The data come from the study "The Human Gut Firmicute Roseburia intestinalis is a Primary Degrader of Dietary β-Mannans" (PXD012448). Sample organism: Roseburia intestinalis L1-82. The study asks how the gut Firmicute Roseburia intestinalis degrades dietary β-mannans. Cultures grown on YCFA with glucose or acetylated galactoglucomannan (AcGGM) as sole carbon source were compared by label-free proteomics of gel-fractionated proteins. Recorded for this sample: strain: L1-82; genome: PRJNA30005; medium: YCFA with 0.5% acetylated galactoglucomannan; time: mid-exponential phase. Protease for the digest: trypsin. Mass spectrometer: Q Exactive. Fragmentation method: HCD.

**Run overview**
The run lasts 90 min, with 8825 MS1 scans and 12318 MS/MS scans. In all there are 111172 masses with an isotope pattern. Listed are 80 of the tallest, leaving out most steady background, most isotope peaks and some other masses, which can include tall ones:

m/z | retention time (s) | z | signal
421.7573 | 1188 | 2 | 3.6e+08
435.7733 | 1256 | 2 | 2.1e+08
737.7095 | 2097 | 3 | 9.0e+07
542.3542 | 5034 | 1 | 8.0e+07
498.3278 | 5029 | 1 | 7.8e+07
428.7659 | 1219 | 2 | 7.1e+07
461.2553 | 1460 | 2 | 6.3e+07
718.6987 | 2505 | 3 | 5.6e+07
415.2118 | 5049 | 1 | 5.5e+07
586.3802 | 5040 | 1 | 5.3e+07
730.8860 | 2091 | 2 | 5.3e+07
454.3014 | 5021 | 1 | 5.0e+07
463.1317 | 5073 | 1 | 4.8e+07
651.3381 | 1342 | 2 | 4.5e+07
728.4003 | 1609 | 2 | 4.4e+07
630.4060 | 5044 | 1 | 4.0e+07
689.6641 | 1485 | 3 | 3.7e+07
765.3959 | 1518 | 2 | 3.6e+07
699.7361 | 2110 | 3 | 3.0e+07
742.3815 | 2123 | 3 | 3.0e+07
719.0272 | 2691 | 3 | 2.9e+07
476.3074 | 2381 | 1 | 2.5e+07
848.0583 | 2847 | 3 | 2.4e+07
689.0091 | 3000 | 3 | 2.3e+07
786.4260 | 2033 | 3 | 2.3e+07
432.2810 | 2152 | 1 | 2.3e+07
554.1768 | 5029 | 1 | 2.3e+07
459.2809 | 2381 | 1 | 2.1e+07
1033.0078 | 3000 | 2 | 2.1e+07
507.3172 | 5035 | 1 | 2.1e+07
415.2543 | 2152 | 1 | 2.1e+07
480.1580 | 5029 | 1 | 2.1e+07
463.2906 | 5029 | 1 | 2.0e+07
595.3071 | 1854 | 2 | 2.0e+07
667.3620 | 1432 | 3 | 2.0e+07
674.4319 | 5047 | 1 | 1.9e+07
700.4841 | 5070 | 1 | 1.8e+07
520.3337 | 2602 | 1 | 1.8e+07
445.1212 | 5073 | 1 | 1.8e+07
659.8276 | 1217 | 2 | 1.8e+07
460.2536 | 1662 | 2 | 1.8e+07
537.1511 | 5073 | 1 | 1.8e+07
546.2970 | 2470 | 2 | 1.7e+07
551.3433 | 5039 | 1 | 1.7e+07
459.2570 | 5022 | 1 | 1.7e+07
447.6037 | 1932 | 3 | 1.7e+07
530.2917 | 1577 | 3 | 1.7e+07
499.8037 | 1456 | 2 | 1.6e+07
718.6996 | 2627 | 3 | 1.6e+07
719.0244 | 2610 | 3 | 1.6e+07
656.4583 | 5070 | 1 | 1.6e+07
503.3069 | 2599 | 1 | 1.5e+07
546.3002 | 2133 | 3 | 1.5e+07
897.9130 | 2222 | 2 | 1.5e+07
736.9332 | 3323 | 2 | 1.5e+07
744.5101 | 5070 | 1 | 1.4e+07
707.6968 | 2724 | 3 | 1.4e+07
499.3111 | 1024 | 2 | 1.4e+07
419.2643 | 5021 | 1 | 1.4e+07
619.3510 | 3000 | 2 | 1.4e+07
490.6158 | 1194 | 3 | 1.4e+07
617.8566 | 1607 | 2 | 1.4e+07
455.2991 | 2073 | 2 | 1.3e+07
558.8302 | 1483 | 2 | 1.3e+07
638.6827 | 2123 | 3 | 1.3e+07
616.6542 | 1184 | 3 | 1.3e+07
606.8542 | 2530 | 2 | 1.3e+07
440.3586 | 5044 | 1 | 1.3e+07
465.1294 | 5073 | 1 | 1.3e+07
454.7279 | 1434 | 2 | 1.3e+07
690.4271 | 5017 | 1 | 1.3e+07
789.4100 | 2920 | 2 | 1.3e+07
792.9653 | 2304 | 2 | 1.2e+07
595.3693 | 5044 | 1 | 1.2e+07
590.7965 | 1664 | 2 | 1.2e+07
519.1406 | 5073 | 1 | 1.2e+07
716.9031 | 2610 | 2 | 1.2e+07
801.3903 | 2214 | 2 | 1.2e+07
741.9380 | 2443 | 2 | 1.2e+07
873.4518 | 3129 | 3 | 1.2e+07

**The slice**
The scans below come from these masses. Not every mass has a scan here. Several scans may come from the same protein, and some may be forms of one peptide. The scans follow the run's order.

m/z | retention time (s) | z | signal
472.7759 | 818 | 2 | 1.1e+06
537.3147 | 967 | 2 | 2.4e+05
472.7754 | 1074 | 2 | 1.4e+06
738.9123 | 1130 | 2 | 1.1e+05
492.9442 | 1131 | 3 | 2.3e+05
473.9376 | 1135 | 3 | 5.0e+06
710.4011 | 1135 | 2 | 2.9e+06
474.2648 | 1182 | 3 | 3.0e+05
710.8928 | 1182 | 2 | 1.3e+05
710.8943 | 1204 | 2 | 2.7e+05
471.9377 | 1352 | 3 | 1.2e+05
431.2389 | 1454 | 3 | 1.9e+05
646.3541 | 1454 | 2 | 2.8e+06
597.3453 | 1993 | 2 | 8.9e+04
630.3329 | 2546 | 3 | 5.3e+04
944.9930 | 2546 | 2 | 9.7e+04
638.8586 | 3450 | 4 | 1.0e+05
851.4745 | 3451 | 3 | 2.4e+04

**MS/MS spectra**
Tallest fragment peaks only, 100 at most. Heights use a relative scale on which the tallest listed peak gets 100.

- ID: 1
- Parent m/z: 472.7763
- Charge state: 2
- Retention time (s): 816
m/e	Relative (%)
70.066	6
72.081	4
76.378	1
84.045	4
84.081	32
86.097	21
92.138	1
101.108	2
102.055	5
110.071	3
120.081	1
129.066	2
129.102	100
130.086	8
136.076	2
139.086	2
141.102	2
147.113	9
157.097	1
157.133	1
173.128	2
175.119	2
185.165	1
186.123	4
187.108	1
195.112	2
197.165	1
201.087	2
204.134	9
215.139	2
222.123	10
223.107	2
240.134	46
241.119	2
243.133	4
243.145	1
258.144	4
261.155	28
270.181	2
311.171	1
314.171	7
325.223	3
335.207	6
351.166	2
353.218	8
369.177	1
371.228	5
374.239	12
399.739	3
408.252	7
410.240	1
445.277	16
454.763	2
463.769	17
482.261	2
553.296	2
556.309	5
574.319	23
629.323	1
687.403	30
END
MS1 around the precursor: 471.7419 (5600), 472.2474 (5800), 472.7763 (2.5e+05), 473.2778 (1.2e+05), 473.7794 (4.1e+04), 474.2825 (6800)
Peptide: EKIEALGGK [0.99]
Source protein: Large ribosomal subunit protein uL15 (rplO, C7GCY5)
Marked peaks: [(147.113, "y1"), (204.134, "y2"), (261.155, "y3"), (374.239, "y4"), (445.277, "y5"), (574.319, "y6"), (687.403, "y7"), (408.252, "y8++"), (258.144, "b2"), (371.228, "b3"), (129.102, "y1-H2O"), (130.086, "y1-NH3"), (186.123, "y2-H2O"), (187.108, "y2-NH3"), (243.145, "y3-H2O"), (556.309, "y6-H2O"), (399.739, "y8-NH3++"), (240.134, "b2-H2O"), (241.119, "b2-NH3"), (353.218, "b3-H2O"), (482.261, "b4-H2O"), (553.296, "b5-H2O"), (102.055, "a1"), (463.769, "prec-H2O++"), (201.087, "internal-EA"), (215.139, "internal-IE-CO"), (243.133, "internal-IE"), (314.171, "internal-IEA"), (84.045, "E-H2O immonium"), (84.081, "K-NH3 immonium"), (86.097, "L/I immonium"), (101.108, "K immonium")]

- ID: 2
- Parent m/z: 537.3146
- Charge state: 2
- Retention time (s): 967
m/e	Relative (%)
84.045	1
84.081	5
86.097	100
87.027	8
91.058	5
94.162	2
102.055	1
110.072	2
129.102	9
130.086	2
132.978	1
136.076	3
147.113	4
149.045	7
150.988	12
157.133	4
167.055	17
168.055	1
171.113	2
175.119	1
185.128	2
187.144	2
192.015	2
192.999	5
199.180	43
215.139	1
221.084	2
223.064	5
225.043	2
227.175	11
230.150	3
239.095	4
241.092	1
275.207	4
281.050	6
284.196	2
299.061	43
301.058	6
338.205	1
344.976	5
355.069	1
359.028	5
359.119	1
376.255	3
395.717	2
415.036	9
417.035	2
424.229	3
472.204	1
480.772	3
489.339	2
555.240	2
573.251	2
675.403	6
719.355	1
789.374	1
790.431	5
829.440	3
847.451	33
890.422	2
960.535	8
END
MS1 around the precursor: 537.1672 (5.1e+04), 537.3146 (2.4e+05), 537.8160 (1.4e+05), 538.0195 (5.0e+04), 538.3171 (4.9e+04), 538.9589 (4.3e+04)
Peptide: ILGN(deam)GELTKK [0.99]
Source protein: Large ribosomal subunit protein uL15 (rplO, C7GCY5)
Marked peaks: [(147.113, "y1"), (275.207, "y2"), (376.255, "y3"), (489.339, "y4"), (675.403, "y6"), (338.205, "y6++"), (790.431, "y7"), (395.717, "y7++"), (847.451, "y8"), (424.229, "y8++"), (960.535, "y9"), (480.772, "y9++"), (227.175, "b2"), (284.196, "b3"), (129.102, "y1-H2O"), (130.086, "y1-NH3"), (829.440, "y8-H2O"), (199.180, "a2"), (171.113, "internal-LG"), (187.144, "internal-LT-CO"), (215.139, "internal-LT"), (230.150, "internal-TK"), (359.119, "internal-GN(deam)GE"), (84.045, "E-H2O immonium"), (84.081, "K-NH3 immonium"), (86.097, "L/I immonium"), (102.055, "E immonium")]

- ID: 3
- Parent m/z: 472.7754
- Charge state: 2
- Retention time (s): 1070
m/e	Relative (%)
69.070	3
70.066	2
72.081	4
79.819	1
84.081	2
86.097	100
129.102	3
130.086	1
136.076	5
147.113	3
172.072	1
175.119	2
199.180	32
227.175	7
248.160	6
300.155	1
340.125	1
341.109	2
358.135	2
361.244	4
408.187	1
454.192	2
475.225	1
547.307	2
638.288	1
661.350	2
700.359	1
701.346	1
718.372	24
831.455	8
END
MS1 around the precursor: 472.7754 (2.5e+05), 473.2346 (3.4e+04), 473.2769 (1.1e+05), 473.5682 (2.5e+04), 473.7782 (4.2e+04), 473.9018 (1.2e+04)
Relative to scan 2, the neutral mass is about 129.08 Da lighter. Recurring here: scan 2's b2 and y1. Shifted by that mass: that scan's y7 to 661.350 (y6 here), y8 to 718.372 (y7 here), y9 to 831.455 (y8 here).
Peptide: ILGNGELTK [0.99]
Source protein: Large ribosomal subunit protein uL15 (rplO, C7GCY5)
Marked peaks: [(147.113, "y1"), (248.160, "y2"), (361.244, "y3"), (547.307, "y5"), (661.350, "y6"), (718.372, "y7"), (831.455, "y8"), (227.175, "b2"), (129.102, "y1-H2O"), (130.086, "y1-NH3"), (700.359, "y7-H2O"), (701.346, "y7-NH3"), (199.180, "a2"), (172.072, "internal-GN"), (300.155, "internal-GEL"), (358.135, "internal-GNGE"), (84.081, "K-NH3 immonium"), (86.097, "L/I immonium")]

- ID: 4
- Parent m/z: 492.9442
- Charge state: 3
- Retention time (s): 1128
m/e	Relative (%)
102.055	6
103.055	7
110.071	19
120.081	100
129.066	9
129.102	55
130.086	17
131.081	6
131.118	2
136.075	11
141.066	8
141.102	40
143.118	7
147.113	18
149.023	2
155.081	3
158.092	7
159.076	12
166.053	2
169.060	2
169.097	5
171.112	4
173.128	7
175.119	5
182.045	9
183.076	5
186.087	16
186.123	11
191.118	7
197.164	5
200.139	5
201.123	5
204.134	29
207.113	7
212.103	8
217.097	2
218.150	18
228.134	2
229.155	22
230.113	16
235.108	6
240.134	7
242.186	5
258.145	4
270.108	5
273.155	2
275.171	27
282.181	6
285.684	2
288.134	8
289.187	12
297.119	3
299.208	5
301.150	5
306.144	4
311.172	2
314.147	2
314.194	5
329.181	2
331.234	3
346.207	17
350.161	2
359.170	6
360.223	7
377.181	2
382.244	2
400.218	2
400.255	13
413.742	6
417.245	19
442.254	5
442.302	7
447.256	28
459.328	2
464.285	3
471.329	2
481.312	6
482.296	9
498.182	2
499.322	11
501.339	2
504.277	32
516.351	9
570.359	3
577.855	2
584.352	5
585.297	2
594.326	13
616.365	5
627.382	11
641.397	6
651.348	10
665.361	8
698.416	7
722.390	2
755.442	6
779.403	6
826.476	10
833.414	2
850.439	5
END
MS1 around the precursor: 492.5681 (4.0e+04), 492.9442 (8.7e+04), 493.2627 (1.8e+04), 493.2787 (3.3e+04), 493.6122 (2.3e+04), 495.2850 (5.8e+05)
Peptide: (cam)-KLTVQANAFSAAAK [0.80] or K(cam)LTVQANAFSAAAK [0.10]
The peaks do not settle the modification site.
Source protein: Large ribosomal subunit protein uL15 (rplO, C7GCY5)
Marked peaks (first sequence): [(147.113, "y1"), (218.150, "y2"), (289.187, "y3"), (360.223, "y4"), (447.256, "y5"), (594.326, "y6"), (665.361, "y7"), (779.403, "y8"), (850.439, "y9"), (186.123, "b1"), (299.208, "b2"), (400.255, "b3"), (499.322, "b4"), (627.382, "b5"), (314.194, "b5++"), (698.416, "b6"), (442.254, "b8++"), (129.102, "y1-H2O"), (130.086, "y1-NH3"), (200.139, "y2-H2O"), (201.123, "y2-NH3"), (833.414, "y9-NH3"), (282.181, "b2-NH3"), (141.102, "b2-H2O++"), (382.244, "b3-H2O"), (481.312, "b4-H2O"), (482.296, "b4-NH3"), (471.329, "a4"), (212.103, "internal-SAA-H2O"), (230.113, "internal-SAA"), (288.134, "internal-AFS-H2O"), (301.150, "internal-SAAA"), (306.144, "internal-AFS"), (311.172, "internal-TVQ-H2O"), (314.147, "internal-QAN"), (329.181, "internal-TVQ"), (377.181, "internal-AFSA"), (400.218, "internal-TVQA"), (120.081, "F immonium")]

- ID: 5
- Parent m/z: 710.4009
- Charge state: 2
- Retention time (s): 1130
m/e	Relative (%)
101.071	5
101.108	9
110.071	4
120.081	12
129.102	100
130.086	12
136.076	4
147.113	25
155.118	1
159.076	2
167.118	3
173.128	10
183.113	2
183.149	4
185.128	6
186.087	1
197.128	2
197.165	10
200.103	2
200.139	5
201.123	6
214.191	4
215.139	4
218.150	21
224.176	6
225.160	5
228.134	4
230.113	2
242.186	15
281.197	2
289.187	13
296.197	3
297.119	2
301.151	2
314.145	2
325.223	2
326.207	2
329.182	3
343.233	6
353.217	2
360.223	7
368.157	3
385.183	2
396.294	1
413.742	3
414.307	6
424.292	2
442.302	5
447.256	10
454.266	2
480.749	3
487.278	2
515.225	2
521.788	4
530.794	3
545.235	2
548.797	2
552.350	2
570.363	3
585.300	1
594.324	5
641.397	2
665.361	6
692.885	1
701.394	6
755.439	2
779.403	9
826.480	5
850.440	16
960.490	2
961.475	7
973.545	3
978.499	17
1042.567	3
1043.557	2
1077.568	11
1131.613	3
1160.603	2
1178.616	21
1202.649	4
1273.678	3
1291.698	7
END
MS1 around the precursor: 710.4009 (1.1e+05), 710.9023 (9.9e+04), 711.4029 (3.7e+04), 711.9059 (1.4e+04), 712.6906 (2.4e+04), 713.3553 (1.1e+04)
Peptide: KLTVQANAFSAAAK [0.99]
Source protein: Large ribosomal subunit protein uL15 (rplO, C7GCY5)
Marked peaks: [(147.113, "y1"), (218.150, "y2"), (289.187, "y3"), (360.223, "y4"), (447.256, "y5"), (594.324, "y6"), (665.361, "y7"), (779.403, "y8"), (850.440, "y9"), (978.499, "y10"), (1077.568, "y11"), (1178.616, "y12"), (1291.698, "y13"), (242.186, "b2"), (343.233, "b3"), (442.302, "b4"), (570.363, "b5"), (641.397, "b6"), (755.439, "b7"), (826.480, "b8"), (413.742, "b8++"), (973.545, "b9"), (487.278, "b9++"), (530.794, "b10++"), (1131.613, "b11"), (1202.649, "b12"), (1273.678, "b13"), (129.102, "y1-H2O"), (130.086, "y1-NH3"), (200.139, "y2-H2O"), (201.123, "y2-NH3"), (960.490, "y10-H2O"), (961.475, "y10-NH3"), (480.749, "y10-H2O++"), (1160.603, "y12-H2O"), (224.176, "b2-H2O"), (225.160, "b2-NH3"), (325.223, "b3-H2O"), (326.207, "b3-NH3"), (424.292, "b4-H2O"), (552.350, "b5-H2O"), (1042.567, "b10-H2O"), (1043.557, "b10-NH3"), (521.788, "b10-H2O++"), (101.108, "a1"), (214.191, "a2"), (414.307, "a4"), (701.394, "prec-H2O++"), (159.076, "internal-SA"), (186.087, "internal-AN"), (197.128, "internal-LT-H2O"), (200.103, "internal-QA"), (215.139, "internal-LT"), (228.134, "internal-VQ"), (230.113, "internal-SAA"), (301.151, "internal-SAAA"), (314.145, "internal-QAN"), (329.182, "internal-TVQ"), (385.183, "internal-QANA"), (101.071, "Q immonium"), (120.081, "F immonium")]

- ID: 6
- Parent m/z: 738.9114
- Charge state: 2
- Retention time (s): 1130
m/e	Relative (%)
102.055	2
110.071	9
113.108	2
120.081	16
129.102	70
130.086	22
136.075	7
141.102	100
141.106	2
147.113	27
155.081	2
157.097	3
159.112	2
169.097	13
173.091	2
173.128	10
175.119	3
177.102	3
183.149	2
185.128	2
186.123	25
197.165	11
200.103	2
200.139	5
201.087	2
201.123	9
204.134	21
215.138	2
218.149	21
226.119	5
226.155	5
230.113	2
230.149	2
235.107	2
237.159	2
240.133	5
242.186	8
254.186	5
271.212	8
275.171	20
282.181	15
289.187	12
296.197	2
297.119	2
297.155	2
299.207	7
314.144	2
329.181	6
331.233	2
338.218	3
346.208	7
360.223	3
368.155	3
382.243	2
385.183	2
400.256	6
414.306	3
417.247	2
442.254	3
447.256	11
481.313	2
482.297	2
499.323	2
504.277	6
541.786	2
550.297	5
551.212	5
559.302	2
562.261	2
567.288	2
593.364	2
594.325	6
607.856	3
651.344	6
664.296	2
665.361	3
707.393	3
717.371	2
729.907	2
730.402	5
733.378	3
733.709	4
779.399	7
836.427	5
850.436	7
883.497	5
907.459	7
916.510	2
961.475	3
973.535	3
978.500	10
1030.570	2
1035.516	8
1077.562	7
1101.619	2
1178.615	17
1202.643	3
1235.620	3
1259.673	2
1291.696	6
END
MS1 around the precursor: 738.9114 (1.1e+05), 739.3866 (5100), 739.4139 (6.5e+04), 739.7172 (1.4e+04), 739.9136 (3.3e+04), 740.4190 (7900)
Against scan 5, this peptide measures about 57.02 Da heavier. The peaks in common include that scan's y6, y7, y8, y9, y10, y11, y12 and y13. Moved by the same mass, divided by the ion's charge: scan 5's b2 to 299.207, b3 to 400.256, b4 to 499.323, b8 to 883.497, b8++ to 442.254.
Peptide: (cam)-KLTVQANAFSAAAK [0.65] or K(cam)LTVQANAFSAAAK [0.25]
The peaks do not settle the modification site.
Source protein: Large ribosomal subunit protein uL15 (rplO, C7GCY5)
Marked peaks (first sequence): [(147.113, "y1"), (218.149, "y2"), (289.187, "y3"), (360.223, "y4"), (447.256, "y5"), (594.325, "y6"), (665.361, "y7"), (779.399, "y8"), (850.436, "y9"), (978.500, "y10"), (1077.562, "y11"), (1178.615, "y12"), (1291.696, "y13"), (186.123, "b1"), (299.207, "b2"), (400.256, "b3"), (499.323, "b4"), (883.497, "b8"), (442.254, "b8++"), (1030.570, "b9"), (559.302, "b10++"), (1259.673, "b12"), (129.102, "y1-H2O"), (130.086, "y1-NH3"), (200.139, "y2-H2O"), (201.123, "y2-NH3"), (961.475, "y10-NH3"), (282.181, "b2-NH3"), (382.243, "b3-H2O"), (481.313, "b4-H2O"), (482.297, "b4-NH3"), (550.297, "b10-H2O++"), (271.212, "a2"), (729.907, "prec-H2O++"), (730.402, "prec-NH3++"), (230.113, "internal-SAA"), (314.144, "internal-QAN"), (329.181, "internal-TVQ"), (385.183, "internal-QANA"), (120.081, "F immonium")]

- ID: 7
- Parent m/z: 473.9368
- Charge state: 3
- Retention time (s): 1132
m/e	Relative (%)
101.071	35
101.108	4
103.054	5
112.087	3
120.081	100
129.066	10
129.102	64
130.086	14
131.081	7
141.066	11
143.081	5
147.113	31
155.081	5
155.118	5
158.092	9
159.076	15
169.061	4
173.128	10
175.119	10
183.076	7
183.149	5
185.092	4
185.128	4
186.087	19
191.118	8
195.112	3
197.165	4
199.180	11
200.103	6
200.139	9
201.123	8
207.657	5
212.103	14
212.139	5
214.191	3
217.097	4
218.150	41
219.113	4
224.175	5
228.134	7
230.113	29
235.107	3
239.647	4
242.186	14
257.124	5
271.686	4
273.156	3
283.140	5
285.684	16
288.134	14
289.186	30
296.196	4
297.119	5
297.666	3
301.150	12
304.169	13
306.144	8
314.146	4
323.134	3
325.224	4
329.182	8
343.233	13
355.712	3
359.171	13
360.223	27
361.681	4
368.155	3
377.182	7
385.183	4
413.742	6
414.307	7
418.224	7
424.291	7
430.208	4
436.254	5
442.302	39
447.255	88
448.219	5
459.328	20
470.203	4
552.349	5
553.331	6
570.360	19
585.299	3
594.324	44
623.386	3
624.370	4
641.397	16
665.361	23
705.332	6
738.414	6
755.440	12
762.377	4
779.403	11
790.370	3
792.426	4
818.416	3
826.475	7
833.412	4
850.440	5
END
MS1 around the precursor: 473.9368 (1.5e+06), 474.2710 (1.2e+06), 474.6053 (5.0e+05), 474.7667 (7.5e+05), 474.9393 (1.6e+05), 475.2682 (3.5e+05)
Same neutral mass as scan 5, in a different charge state and at about the same time. The peaks in common include that scan's y2, y3, y4, y5, y6, y7, y8 and y9.
Peptide: KLTVQANAFSAAAK [0.99]
Source protein: Large ribosomal subunit protein uL15 (rplO, C7GCY5)
Marked peaks: [(147.113, "y1"), (218.150, "y2"), (289.186, "y3"), (360.223, "y4"), (447.255, "y5"), (594.324, "y6"), (297.666, "y6++"), (665.361, "y7"), (779.403, "y8"), (850.440, "y9"), (242.186, "b2"), (343.233, "b3"), (442.302, "b4"), (570.360, "b5"), (285.684, "b5++"), (641.397, "b6"), (755.440, "b7"), (826.475, "b8"), (413.742, "b8++"), (129.102, "y1-H2O"), (130.086, "y1-NH3"), (200.139, "y2-H2O"), (201.123, "y2-NH3"), (762.377, "y8-NH3"), (833.412, "y9-NH3"), (224.175, "b2-H2O"), (325.224, "b3-H2O"), (424.291, "b4-H2O"), (552.349, "b5-H2O"), (553.331, "b5-NH3"), (623.386, "b6-H2O"), (624.370, "b6-NH3"), (738.414, "b7-NH3"), (101.108, "a1"), (214.191, "a2"), (414.307, "a4"), (131.081, "internal-SA-CO"), (141.066, "internal-SA-H2O"), (143.081, "internal-AA"), (158.092, "internal-AN-CO"), (159.076, "internal-SA"), (186.087, "internal-AN"), (191.118, "internal-AF-CO"), (200.103, "internal-QA"), (212.103, "internal-SAA-H2O"), (217.097, "internal-FS-H2O"), (219.113, "internal-AF"), (228.134, "internal-VQ"), (230.113, "internal-SAA"), (235.107, "internal-FS"), (257.124, "internal-ANA"), (288.134, "internal-AFS-H2O"), (301.150, "internal-SAAA"), (306.144, "internal-AFS"), (314.146, "internal-QAN"), (329.182, "internal-TVQ"), (377.182, "internal-AFSA"), (385.183, "internal-QANA"), (101.071, "Q immonium"), (120.081, "F immonium")]

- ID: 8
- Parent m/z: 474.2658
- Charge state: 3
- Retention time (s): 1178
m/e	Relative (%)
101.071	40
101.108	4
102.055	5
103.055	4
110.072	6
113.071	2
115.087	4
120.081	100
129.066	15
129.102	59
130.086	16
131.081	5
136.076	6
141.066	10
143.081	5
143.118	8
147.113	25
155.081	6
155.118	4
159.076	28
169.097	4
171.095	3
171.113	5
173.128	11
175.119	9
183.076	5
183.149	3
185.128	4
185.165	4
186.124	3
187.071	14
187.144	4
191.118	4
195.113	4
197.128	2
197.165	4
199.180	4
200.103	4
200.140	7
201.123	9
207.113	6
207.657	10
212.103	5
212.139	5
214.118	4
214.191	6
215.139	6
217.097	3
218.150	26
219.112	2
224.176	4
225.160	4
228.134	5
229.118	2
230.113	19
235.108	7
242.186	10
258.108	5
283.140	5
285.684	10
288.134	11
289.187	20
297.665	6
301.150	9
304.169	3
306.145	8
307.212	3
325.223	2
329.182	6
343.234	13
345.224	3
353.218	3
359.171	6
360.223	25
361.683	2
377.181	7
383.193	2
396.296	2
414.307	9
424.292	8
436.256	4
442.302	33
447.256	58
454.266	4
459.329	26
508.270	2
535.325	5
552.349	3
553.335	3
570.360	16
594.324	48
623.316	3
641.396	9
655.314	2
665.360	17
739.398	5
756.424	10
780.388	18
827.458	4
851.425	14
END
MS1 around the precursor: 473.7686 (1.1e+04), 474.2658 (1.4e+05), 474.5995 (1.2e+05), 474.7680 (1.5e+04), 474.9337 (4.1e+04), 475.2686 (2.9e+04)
Relative to scan 7, the neutral mass is about 0.99 Da heavier. The peaks in common include that scan's y1, y2, y3, y4, y5, y6, y6++ and y7. Shifted by that mass: that scan's b7 to 756.424, b8 to 827.458, y8 to 780.388, y9 to 851.425.
Peptide: KLTVQAN(deam)AFSAAAK [0.99]
Source protein: Large ribosomal subunit protein uL15 (rplO, C7GCY5)
Marked peaks: [(147.113, "y1"), (218.150, "y2"), (289.187, "y3"), (360.223, "y4"), (447.256, "y5"), (594.324, "y6"), (297.665, "y6++"), (665.360, "y7"), (780.388, "y8"), (851.425, "y9"), (242.186, "b2"), (343.234, "b3"), (442.302, "b4"), (570.360, "b5"), (285.684, "b5++"), (641.396, "b6"), (756.424, "b7"), (827.458, "b8"), (129.102, "y1-H2O"), (130.086, "y1-NH3"), (200.140, "y2-H2O"), (201.123, "y2-NH3"), (224.176, "b2-H2O"), (225.160, "b2-NH3"), (325.223, "b3-H2O"), (424.292, "b4-H2O"), (552.349, "b5-H2O"), (553.335, "b5-NH3"), (739.398, "b7-NH3"), (101.108, "a1"), (214.191, "a2"), (414.307, "a4"), (115.087, "internal-AA-CO"), (131.081, "internal-SA-CO"), (141.066, "internal-SA-H2O"), (143.081, "internal-AA"), (159.076, "internal-SA"), (187.071, "internal-AN(deam)"), (187.144, "internal-LT-CO"), (191.118, "internal-AF-CO"), (197.128, "internal-LT-H2O"), (200.103, "internal-QA"), (207.113, "internal-FS-CO"), (212.103, "internal-SAA-H2O"), (214.118, "internal-AAA"), (215.139, "internal-LT"), (217.097, "internal-FS-H2O"), (219.112, "internal-AF"), (228.134, "internal-VQ"), (230.113, "internal-SAA"), (235.108, "internal-FS"), (258.108, "internal-AN(deam)A"), (288.134, "internal-AFS-H2O"), (301.150, "internal-SAAA"), (306.145, "internal-AFS"), (329.182, "internal-TVQ"), (377.181, "internal-AFSA"), (101.071, "Q immonium"), (120.081, "F immonium")]

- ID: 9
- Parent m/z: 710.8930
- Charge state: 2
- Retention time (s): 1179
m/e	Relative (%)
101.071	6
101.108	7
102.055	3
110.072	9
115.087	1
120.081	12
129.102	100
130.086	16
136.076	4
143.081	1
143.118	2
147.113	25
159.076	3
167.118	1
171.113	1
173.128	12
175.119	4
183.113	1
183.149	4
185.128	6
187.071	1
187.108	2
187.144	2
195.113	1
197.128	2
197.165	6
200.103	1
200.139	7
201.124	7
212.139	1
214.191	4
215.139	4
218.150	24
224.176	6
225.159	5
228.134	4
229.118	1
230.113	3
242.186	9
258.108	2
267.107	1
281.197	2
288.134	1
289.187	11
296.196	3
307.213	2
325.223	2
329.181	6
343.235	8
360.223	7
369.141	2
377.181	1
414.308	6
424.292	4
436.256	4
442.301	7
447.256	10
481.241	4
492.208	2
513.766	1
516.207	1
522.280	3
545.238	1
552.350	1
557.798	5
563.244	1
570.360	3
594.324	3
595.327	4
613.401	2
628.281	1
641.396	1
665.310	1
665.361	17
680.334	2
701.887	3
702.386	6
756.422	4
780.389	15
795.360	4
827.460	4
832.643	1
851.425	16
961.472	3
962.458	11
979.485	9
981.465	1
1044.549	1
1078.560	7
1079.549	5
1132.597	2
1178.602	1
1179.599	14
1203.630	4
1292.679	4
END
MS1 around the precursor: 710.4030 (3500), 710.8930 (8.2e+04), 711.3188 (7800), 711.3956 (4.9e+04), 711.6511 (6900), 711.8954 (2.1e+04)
Same neutral mass as scan 8, at another charge and at about the same time. The peaks in common include that scan's y2, y3, y4, y5, y6, y7, y8 and y9.
Peptide: KLTVQAN(deam)AFSAAAK [0.99]
Source protein: Large ribosomal subunit protein uL15 (rplO, C7GCY5)
Marked peaks: [(147.113, "y1"), (218.150, "y2"), (289.187, "y3"), (360.223, "y4"), (447.256, "y5"), (594.324, "y6"), (665.361, "y7"), (780.389, "y8"), (851.425, "y9"), (979.485, "y10"), (1078.560, "y11"), (1179.599, "y12"), (1292.679, "y13"), (242.186, "b2"), (343.235, "b3"), (442.301, "b4"), (570.360, "b5"), (641.396, "b6"), (756.422, "b7"), (827.460, "b8"), (1132.597, "b11"), (1203.630, "b12"), (129.102, "y1-H2O"), (130.086, "y1-NH3"), (200.139, "y2-H2O"), (201.124, "y2-NH3"), (961.472, "y10-H2O"), (962.458, "y10-NH3"), (481.241, "y10-H2O++"), (224.176, "b2-H2O"), (225.159, "b2-NH3"), (325.223, "b3-H2O"), (424.292, "b4-H2O"), (552.350, "b5-H2O"), (522.280, "b10-H2O++"), (557.798, "b11-H2O++"), (101.108, "a1"), (214.191, "a2"), (414.308, "a4"), (613.401, "a6"), (701.887, "prec-H2O++"), (702.386, "prec-NH3++"), (115.087, "internal-AA-CO"), (143.081, "internal-AA"), (159.076, "internal-SA"), (187.071, "internal-AN(deam)"), (187.144, "internal-LT-CO"), (197.128, "internal-LT-H2O"), (200.103, "internal-QA"), (215.139, "internal-LT"), (228.134, "internal-VQ"), (230.113, "internal-SAA"), (258.108, "internal-AN(deam)A"), (329.181, "internal-TVQ"), (377.181, "internal-AFSA"), (101.071, "Q immonium"), (120.081, "F immonium")]

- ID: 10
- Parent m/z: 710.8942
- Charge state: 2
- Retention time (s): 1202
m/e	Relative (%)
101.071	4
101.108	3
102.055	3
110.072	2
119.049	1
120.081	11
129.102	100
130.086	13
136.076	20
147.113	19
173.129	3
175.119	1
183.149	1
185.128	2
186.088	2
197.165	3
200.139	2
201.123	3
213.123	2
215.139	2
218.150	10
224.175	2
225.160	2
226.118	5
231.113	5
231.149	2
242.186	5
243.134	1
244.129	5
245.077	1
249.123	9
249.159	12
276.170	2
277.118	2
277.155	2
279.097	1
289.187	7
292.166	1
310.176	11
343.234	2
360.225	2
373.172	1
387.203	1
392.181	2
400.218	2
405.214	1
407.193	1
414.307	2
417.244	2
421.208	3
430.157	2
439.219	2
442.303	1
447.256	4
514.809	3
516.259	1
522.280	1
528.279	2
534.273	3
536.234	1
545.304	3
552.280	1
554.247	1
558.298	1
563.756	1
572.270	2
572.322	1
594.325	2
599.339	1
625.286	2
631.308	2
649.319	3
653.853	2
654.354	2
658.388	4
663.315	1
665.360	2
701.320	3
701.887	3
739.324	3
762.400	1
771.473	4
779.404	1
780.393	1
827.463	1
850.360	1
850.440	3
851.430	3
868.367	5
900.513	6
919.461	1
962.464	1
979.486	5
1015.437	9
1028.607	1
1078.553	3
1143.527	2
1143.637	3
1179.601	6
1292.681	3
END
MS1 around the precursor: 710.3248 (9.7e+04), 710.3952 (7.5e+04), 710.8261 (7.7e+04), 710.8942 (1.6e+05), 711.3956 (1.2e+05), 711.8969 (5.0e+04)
Same neutral mass as scan 8, at another charge and at about the same time. Shared peaks include scan 8's y2, y3, y4, y5, y6, y7, y8 and y9.
Peptide: KLTVQAN(deam)AFSAAAK [0.65] or KLTVQ(deam)ANAFSAAAK [0.30]
The peaks do not settle the modification site.
Source protein: Large ribosomal subunit protein uL15 (rplO, C7GCY5)
Marked peaks (first sequence): [(147.113, "y1"), (218.150, "y2"), (289.187, "y3"), (360.225, "y4"), (447.256, "y5"), (594.325, "y6"), (665.360, "y7"), (780.393, "y8"), (851.430, "y9"), (979.486, "y10"), (1078.553, "y11"), (1179.601, "y12"), (1292.681, "y13"), (242.186, "b2"), (343.234, "b3"), (442.303, "b4"), (827.463, "b8"), (129.102, "y1-H2O"), (130.086, "y1-NH3"), (200.139, "y2-H2O"), (201.123, "y2-NH3"), (962.464, "y10-NH3"), (224.175, "b2-H2O"), (225.160, "b2-NH3"), (522.280, "b10-H2O++"), (101.108, "a1"), (414.307, "a4"), (701.887, "prec-H2O++"), (400.218, "internal-TVQA"), (101.071, "Q immonium"), (120.081, "F immonium")]

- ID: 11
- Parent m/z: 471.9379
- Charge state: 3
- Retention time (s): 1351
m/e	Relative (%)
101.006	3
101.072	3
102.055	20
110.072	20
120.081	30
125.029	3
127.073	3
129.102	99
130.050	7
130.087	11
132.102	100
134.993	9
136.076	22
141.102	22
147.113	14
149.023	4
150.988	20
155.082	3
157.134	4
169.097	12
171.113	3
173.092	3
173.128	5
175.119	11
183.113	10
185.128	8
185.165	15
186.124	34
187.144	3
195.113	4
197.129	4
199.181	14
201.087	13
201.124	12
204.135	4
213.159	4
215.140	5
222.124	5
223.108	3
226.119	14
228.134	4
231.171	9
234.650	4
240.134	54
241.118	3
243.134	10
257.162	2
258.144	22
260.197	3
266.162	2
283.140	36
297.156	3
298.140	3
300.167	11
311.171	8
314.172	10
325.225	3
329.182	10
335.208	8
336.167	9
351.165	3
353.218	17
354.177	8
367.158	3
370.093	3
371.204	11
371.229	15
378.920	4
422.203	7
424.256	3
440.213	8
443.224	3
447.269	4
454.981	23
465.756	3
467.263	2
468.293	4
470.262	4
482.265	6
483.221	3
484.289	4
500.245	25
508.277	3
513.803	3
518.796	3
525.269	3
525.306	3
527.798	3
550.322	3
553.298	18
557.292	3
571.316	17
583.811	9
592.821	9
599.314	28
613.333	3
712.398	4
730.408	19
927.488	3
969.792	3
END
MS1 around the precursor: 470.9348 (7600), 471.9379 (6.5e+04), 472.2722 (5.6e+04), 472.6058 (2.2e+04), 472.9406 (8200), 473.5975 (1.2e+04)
Compared with scan 1, this peptide measures about 469.25 Da heavier. Shared peaks include that scan's b2 and b3. Shifted by that mass: scan 1's y3 to 730.408 (y7 here).
Peptide: EKIEALGGK(cam)AEVI [0.60] or EKIEALGGKAE(cam)VI [0.05]
The peaks do not settle the modification site.
Source protein: Large ribosomal subunit protein uL15 (rplO, C7GCY5), if the peptide is right
Marked peaks (first sequence): [(132.102, "y1"), (231.171, "y2"), (730.408, "y7"), (258.144, "b2"), (371.229, "b3"), (527.798, "b10++"), (213.159, "y2-H2O"), (712.398, "y7-H2O"), (240.134, "b2-H2O"), (241.118, "b2-NH3"), (353.218, "b3-H2O"), (482.265, "b4-H2O"), (553.298, "b5-H2O"), (518.796, "b10-H2O++"), (583.811, "b11-NH3++"), (102.055, "a1"), (228.134, "internal-LGG"), (300.167, "internal-GGK(cam)"), (314.172, "internal-IEA"), (371.204, "internal-GGK(cam)A"), (443.224, "internal-GK(cam)AE")]

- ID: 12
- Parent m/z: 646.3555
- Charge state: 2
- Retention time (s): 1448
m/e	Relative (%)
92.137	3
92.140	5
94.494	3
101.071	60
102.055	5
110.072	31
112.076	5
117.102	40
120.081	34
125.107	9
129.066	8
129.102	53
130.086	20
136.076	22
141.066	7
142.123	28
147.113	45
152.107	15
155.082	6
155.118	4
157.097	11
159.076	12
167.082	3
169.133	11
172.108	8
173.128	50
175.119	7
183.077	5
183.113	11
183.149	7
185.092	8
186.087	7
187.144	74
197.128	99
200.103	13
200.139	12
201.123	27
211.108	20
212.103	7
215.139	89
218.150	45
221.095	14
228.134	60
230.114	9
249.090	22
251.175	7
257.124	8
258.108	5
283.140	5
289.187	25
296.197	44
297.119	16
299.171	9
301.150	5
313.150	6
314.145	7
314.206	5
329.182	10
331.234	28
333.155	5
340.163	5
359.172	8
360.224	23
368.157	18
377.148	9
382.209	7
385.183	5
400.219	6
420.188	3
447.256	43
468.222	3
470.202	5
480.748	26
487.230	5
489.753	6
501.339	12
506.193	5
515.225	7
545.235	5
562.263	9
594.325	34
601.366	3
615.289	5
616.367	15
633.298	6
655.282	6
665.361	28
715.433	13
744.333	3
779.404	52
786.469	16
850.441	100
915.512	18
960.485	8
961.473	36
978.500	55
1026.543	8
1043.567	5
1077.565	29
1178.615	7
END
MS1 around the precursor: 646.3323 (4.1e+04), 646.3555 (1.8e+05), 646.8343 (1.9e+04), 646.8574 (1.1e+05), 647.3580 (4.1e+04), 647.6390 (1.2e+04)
Relative to scan 5, this peptide measures about 128.09 Da lighter. Shared peaks include scan 5's y5, y6, y7, y8, y9, y10, y11 and y12. Moved by the same mass: scan 5's b3 to 215.139 (b2 here), b4 to 314.206 (b3 here).
Peptide: LTVQANAFSAAAK [0.99]
Source protein: Large ribosomal subunit protein uL15 (rplO, C7GCY5)
Marked peaks: [(147.113, "y1"), (218.150, "y2"), (289.187, "y3"), (360.224, "y4"), (447.256, "y5"), (594.325, "y6"), (665.361, "y7"), (779.404, "y8"), (850.441, "y9"), (978.500, "y10"), (489.753, "y10++"), (1077.565, "y11"), (1178.615, "y12"), (215.139, "b2"), (314.206, "b3"), (129.102, "y1-H2O"), (130.086, "y1-NH3"), (200.139, "y2-H2O"), (201.123, "y2-NH3"), (960.485, "y10-H2O"), (961.473, "y10-NH3"), (480.748, "y10-H2O++"), (197.128, "b2-H2O"), (296.197, "b3-H2O"), (187.144, "a2"), (141.066, "internal-SA-H2O"), (159.076, "internal-SA"), (172.108, "internal-QA-CO"), (186.087, "internal-AN"), (200.103, "internal-QA"), (212.103, "internal-SAA-H2O"), (228.134, "internal-VQ"), (230.114, "internal-SAA"), (257.124, "internal-ANA"), (299.171, "internal-VQA"), (301.150, "internal-SAAA"), (314.145, "internal-QAN"), (329.182, "internal-TVQ"), (333.155, "internal-NAF"), (385.183, "internal-QANA"), (400.219, "internal-TVQA"), (420.188, "internal-NAFS"), (101.071, "Q immonium"), (120.081, "F immonium")]
Likely interfering peptide: M(ox)TQEAVDGILAK (2+, m/z 646.33): b2 249.090, y3 331.234, b3 377.148, y5 501.339, b4 506.193, y6 616.367, y7 715.433, y8 786.469, y9 915.512, y10 1043.567

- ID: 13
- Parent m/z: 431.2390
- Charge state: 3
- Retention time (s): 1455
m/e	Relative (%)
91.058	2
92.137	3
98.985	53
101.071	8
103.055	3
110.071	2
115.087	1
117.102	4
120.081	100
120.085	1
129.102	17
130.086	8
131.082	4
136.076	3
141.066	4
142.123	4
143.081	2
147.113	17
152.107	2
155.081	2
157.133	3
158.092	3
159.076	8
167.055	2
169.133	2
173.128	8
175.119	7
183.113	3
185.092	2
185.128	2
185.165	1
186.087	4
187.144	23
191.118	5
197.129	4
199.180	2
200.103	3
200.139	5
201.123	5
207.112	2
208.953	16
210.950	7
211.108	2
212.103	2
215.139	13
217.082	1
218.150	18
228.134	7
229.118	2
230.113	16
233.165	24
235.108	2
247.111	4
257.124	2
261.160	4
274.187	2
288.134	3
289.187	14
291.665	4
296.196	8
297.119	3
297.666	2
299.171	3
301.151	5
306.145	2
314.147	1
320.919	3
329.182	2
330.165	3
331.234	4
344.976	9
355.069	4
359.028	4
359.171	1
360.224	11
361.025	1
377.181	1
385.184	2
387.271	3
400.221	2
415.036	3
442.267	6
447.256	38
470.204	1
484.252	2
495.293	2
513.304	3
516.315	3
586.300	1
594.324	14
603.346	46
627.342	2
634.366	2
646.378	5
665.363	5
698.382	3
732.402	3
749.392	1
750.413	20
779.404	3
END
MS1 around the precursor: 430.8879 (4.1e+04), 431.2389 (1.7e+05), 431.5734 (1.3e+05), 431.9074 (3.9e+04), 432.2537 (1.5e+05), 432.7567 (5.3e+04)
Same neutral mass as scan 12, in a different charge state and at about the same time. Shared peaks include that scan's y1, y2, y3, y4, y5, y6, y7 and y8.
Peptide: LTVQANAFSAAAK [0.99]
Source protein: Large ribosomal subunit protein uL15 (rplO, C7GCY5)
Marked peaks: [(147.113, "y1"), (218.150, "y2"), (289.187, "y3"), (360.224, "y4"), (447.256, "y5"), (594.324, "y6"), (297.666, "y6++"), (665.363, "y7"), (779.404, "y8"), (215.139, "b2"), (442.267, "b4"), (513.304, "b5"), (627.342, "b6"), (698.382, "b7"), (129.102, "y1-H2O"), (130.086, "y1-NH3"), (200.139, "y2-H2O"), (201.123, "y2-NH3"), (197.129, "b2-H2O"), (296.196, "b3-H2O"), (495.293, "b5-H2O"), (187.144, "a2"), (115.087, "internal-AA-CO"), (131.082, "internal-SA-CO"), (141.066, "internal-SA-H2O"), (143.081, "internal-AA"), (158.092, "internal-AN-CO"), (159.076, "internal-SA"), (186.087, "internal-AN"), (200.103, "internal-QA"), (207.112, "internal-FS-CO"), (212.103, "internal-SAA-H2O"), (228.134, "internal-VQ"), (230.113, "internal-SAA"), (235.108, "internal-FS"), (257.124, "internal-ANA"), (288.134, "internal-AFS-H2O"), (299.171, "internal-VQA"), (301.151, "internal-SAAA"), (306.145, "internal-AFS"), (314.147, "internal-QAN"), (329.182, "internal-TVQ"), (377.181, "internal-AFSA"), (385.184, "internal-QANA"), (400.221, "internal-TVQA"), (101.071, "Q immonium"), (120.081, "F immonium")]

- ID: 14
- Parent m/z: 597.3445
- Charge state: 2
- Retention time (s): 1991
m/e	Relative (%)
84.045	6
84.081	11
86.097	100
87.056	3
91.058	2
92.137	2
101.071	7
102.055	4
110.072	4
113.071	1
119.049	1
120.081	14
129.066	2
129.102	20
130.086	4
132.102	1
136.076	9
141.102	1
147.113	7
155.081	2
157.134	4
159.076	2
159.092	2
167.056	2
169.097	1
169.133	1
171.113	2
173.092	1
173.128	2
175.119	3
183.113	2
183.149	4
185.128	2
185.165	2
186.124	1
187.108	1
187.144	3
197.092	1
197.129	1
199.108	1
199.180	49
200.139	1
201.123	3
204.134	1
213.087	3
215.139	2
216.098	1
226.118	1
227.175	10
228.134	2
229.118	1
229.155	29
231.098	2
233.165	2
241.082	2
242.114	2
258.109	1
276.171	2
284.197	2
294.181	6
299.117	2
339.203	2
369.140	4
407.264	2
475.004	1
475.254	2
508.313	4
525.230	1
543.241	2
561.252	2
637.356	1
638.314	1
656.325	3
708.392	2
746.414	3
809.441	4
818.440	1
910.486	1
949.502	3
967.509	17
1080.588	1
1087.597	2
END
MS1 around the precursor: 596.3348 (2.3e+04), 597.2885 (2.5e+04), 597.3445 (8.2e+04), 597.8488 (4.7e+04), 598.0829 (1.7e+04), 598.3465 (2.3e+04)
Peptide: LIGTTAETIFK [0.99]
Source protein: Carbamoyl phosphate synthase large chain (carB, C7G587)
Marked peaks: [(147.113, "y1"), (294.181, "y2"), (407.264, "y3"), (508.313, "y4"), (637.356, "y5"), (708.392, "y6"), (809.441, "y7"), (910.486, "y8"), (967.509, "y9"), (1080.588, "y10"), (227.175, "b2"), (284.197, "b3"), (129.102, "y1-H2O"), (130.086, "y1-NH3"), (276.171, "y2-H2O"), (949.502, "y9-H2O"), (475.254, "y9-H2O++"), (199.180, "a2"), (155.081, "internal-TA-H2O"), (159.076, "internal-GT"), (171.113, "internal-IG"), (173.092, "internal-TA"), (187.144, "internal-TI-CO"), (197.129, "internal-TI-H2O"), (213.087, "internal-ET-H2O"), (215.139, "internal-TI"), (231.098, "internal-ET"), (84.045, "E-H2O immonium"), (84.081, "K-NH3 immonium"), (86.097, "L/I immonium"), (102.055, "E immonium"), (120.081, "F immonium")]

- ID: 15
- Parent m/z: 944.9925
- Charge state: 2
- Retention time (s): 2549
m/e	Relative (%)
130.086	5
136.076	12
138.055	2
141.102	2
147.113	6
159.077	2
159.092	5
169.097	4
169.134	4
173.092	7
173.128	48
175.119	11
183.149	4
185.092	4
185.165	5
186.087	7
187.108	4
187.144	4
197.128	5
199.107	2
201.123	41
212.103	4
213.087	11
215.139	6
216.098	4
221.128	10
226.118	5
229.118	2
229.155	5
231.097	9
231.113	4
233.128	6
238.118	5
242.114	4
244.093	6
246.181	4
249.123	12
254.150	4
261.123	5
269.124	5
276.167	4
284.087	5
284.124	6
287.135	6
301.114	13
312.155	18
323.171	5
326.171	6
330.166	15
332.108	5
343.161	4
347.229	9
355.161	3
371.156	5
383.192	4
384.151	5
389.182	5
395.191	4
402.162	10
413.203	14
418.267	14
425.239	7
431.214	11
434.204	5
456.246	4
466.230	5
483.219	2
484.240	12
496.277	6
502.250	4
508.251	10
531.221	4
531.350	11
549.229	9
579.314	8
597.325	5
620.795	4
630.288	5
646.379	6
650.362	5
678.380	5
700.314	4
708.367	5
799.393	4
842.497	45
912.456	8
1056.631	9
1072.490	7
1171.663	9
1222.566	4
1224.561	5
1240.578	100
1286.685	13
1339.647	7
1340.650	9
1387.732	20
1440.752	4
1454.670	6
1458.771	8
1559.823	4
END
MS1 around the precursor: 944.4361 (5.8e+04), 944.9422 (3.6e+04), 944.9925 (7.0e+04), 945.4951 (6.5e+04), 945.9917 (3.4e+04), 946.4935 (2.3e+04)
Peptide: SLETATDDLTPVDIATVK [0.99]
Source protein: Carbamoyl phosphate synthase large chain (carB, C7G587)
Marked peaks: [(147.113, "y1"), (246.181, "y2"), (347.229, "y3"), (418.267, "y4"), (531.350, "y5"), (646.379, "y6"), (842.497, "y8"), (1056.631, "y10"), (1171.663, "y11"), (1286.685, "y12"), (1387.732, "y13"), (1458.771, "y14"), (1559.823, "y15"), (201.123, "b2"), (330.166, "b3"), (431.214, "b4"), (502.250, "b5"), (130.086, "y1-NH3"), (229.155, "y2-NH3"), (1440.752, "y14-H2O"), (312.155, "b3-H2O"), (413.203, "b4-H2O"), (484.240, "b5-H2O"), (700.314, "b7-H2O"), (173.128, "a2"), (332.108, "internal-TDD"), (425.239, "internal-PVDI"), (496.277, "internal-PVDIA"), (597.325, "internal-PVDIAT")]

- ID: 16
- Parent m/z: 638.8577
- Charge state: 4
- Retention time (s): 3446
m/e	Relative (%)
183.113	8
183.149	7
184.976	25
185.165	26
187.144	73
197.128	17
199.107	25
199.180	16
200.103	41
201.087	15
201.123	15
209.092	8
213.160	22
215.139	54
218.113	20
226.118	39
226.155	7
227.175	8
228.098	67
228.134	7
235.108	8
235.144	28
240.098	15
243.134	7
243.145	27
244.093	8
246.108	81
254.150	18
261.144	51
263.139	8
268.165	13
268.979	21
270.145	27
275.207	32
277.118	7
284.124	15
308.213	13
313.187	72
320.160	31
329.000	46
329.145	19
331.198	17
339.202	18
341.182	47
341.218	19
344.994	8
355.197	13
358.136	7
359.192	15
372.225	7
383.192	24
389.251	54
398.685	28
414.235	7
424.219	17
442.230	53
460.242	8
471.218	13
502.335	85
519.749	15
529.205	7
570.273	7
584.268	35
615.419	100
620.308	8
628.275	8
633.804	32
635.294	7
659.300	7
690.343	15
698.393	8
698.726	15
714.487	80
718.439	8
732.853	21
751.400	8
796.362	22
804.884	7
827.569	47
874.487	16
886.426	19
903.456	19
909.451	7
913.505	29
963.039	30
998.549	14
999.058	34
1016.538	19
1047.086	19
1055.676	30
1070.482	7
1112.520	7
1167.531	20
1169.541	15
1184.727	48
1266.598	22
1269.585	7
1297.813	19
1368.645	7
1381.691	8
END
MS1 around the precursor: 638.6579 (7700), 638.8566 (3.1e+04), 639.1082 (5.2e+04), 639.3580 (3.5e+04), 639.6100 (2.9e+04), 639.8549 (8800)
Peptide: SGTITPAVDFEHIEEVLVILNKK [0.99]
Source protein: Cell shape-determining protein MreC (mreC, C7GE97)
Marked peaks: [(275.207, "y2"), (389.251, "y3"), (502.335, "y4"), (615.419, "y5"), (308.213, "y5++"), (714.487, "y6"), (827.569, "y7"), (1055.676, "y9"), (1184.727, "y10"), (1297.813, "y11"), (913.505, "y15++"), (963.039, "y16++"), (998.549, "y17++"), (1047.086, "y18++"), (698.393, "y18+++"), (246.108, "b3"), (359.192, "b4"), (460.242, "b5"), (372.225, "y3-NH3"), (228.098, "b3-H2O"), (341.182, "b4-H2O"), (442.230, "b5-H2O"), (804.884, "b15-H2O++"), (218.113, "a3"), (331.198, "a4"), (268.165, "internal-PAV"), (270.145, "internal-TPA"), (341.218, "internal-ILN"), (383.192, "internal-PAVD"), (529.205, "internal-DFEH"), (659.300, "internal-PAVDFE"), (698.726, "y18+++ iso1")]

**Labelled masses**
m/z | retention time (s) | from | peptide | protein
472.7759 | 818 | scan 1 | EKIEALGGK | rplO
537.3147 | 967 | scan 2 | ILGN(deam)GELTKK | rplO
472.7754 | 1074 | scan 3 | ILGNGELTK | rplO
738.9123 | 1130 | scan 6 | (cam)-KLTVQANAFSAAAK (site uncertain) | rplO
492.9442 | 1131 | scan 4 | (cam)-KLTVQANAFSAAAK (site uncertain) | rplO
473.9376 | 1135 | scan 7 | KLTVQANAFSAAAK | rplO
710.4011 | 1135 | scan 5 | KLTVQANAFSAAAK | rplO
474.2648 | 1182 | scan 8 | KLTVQAN(deam)AFSAAAK | rplO
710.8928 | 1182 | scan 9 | KLTVQAN(deam)AFSAAAK | rplO
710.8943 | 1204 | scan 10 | KLTVQAN(deam)AFSAAAK (site uncertain) | rplO
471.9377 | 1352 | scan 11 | EKIEALGGK(cam)AEVI (uncertain) | rplO, if the peptide is right
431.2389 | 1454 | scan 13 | LTVQANAFSAAAK | rplO
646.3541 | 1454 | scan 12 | LTVQANAFSAAAK | rplO
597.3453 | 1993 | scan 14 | LIGTTAETIFK | carB
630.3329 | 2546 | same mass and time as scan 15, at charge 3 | SLETATDDLTPVDIATVK | carB
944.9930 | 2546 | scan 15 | SLETATDDLTPVDIATVK | carB
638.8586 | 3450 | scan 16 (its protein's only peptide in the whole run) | SGTITPAVDFEHIEEVLVILNKK | mreC (rests on one peptide)
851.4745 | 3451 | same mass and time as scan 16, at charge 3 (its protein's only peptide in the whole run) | SGTITPAVDFEHIEEVLVILNKK | mreC (rests on one peptide)

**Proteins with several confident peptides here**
- Scans 1, 2, 3, 4, 5, 6, 7, 8, 9, 10, 12 and 13: 5 peptides of Large ribosomal subunit protein uL15 (rplO, C7GCY5). These scans cover residues 111-142 of its 146 residues. Scan 11 may belong here too.
- Scans 14 and 15: 2 peptides of Carbamoyl phosphate synthase large chain (carB, C7G587). These scans cover residues 115-125 and 1049-1066 of its 1068 residues.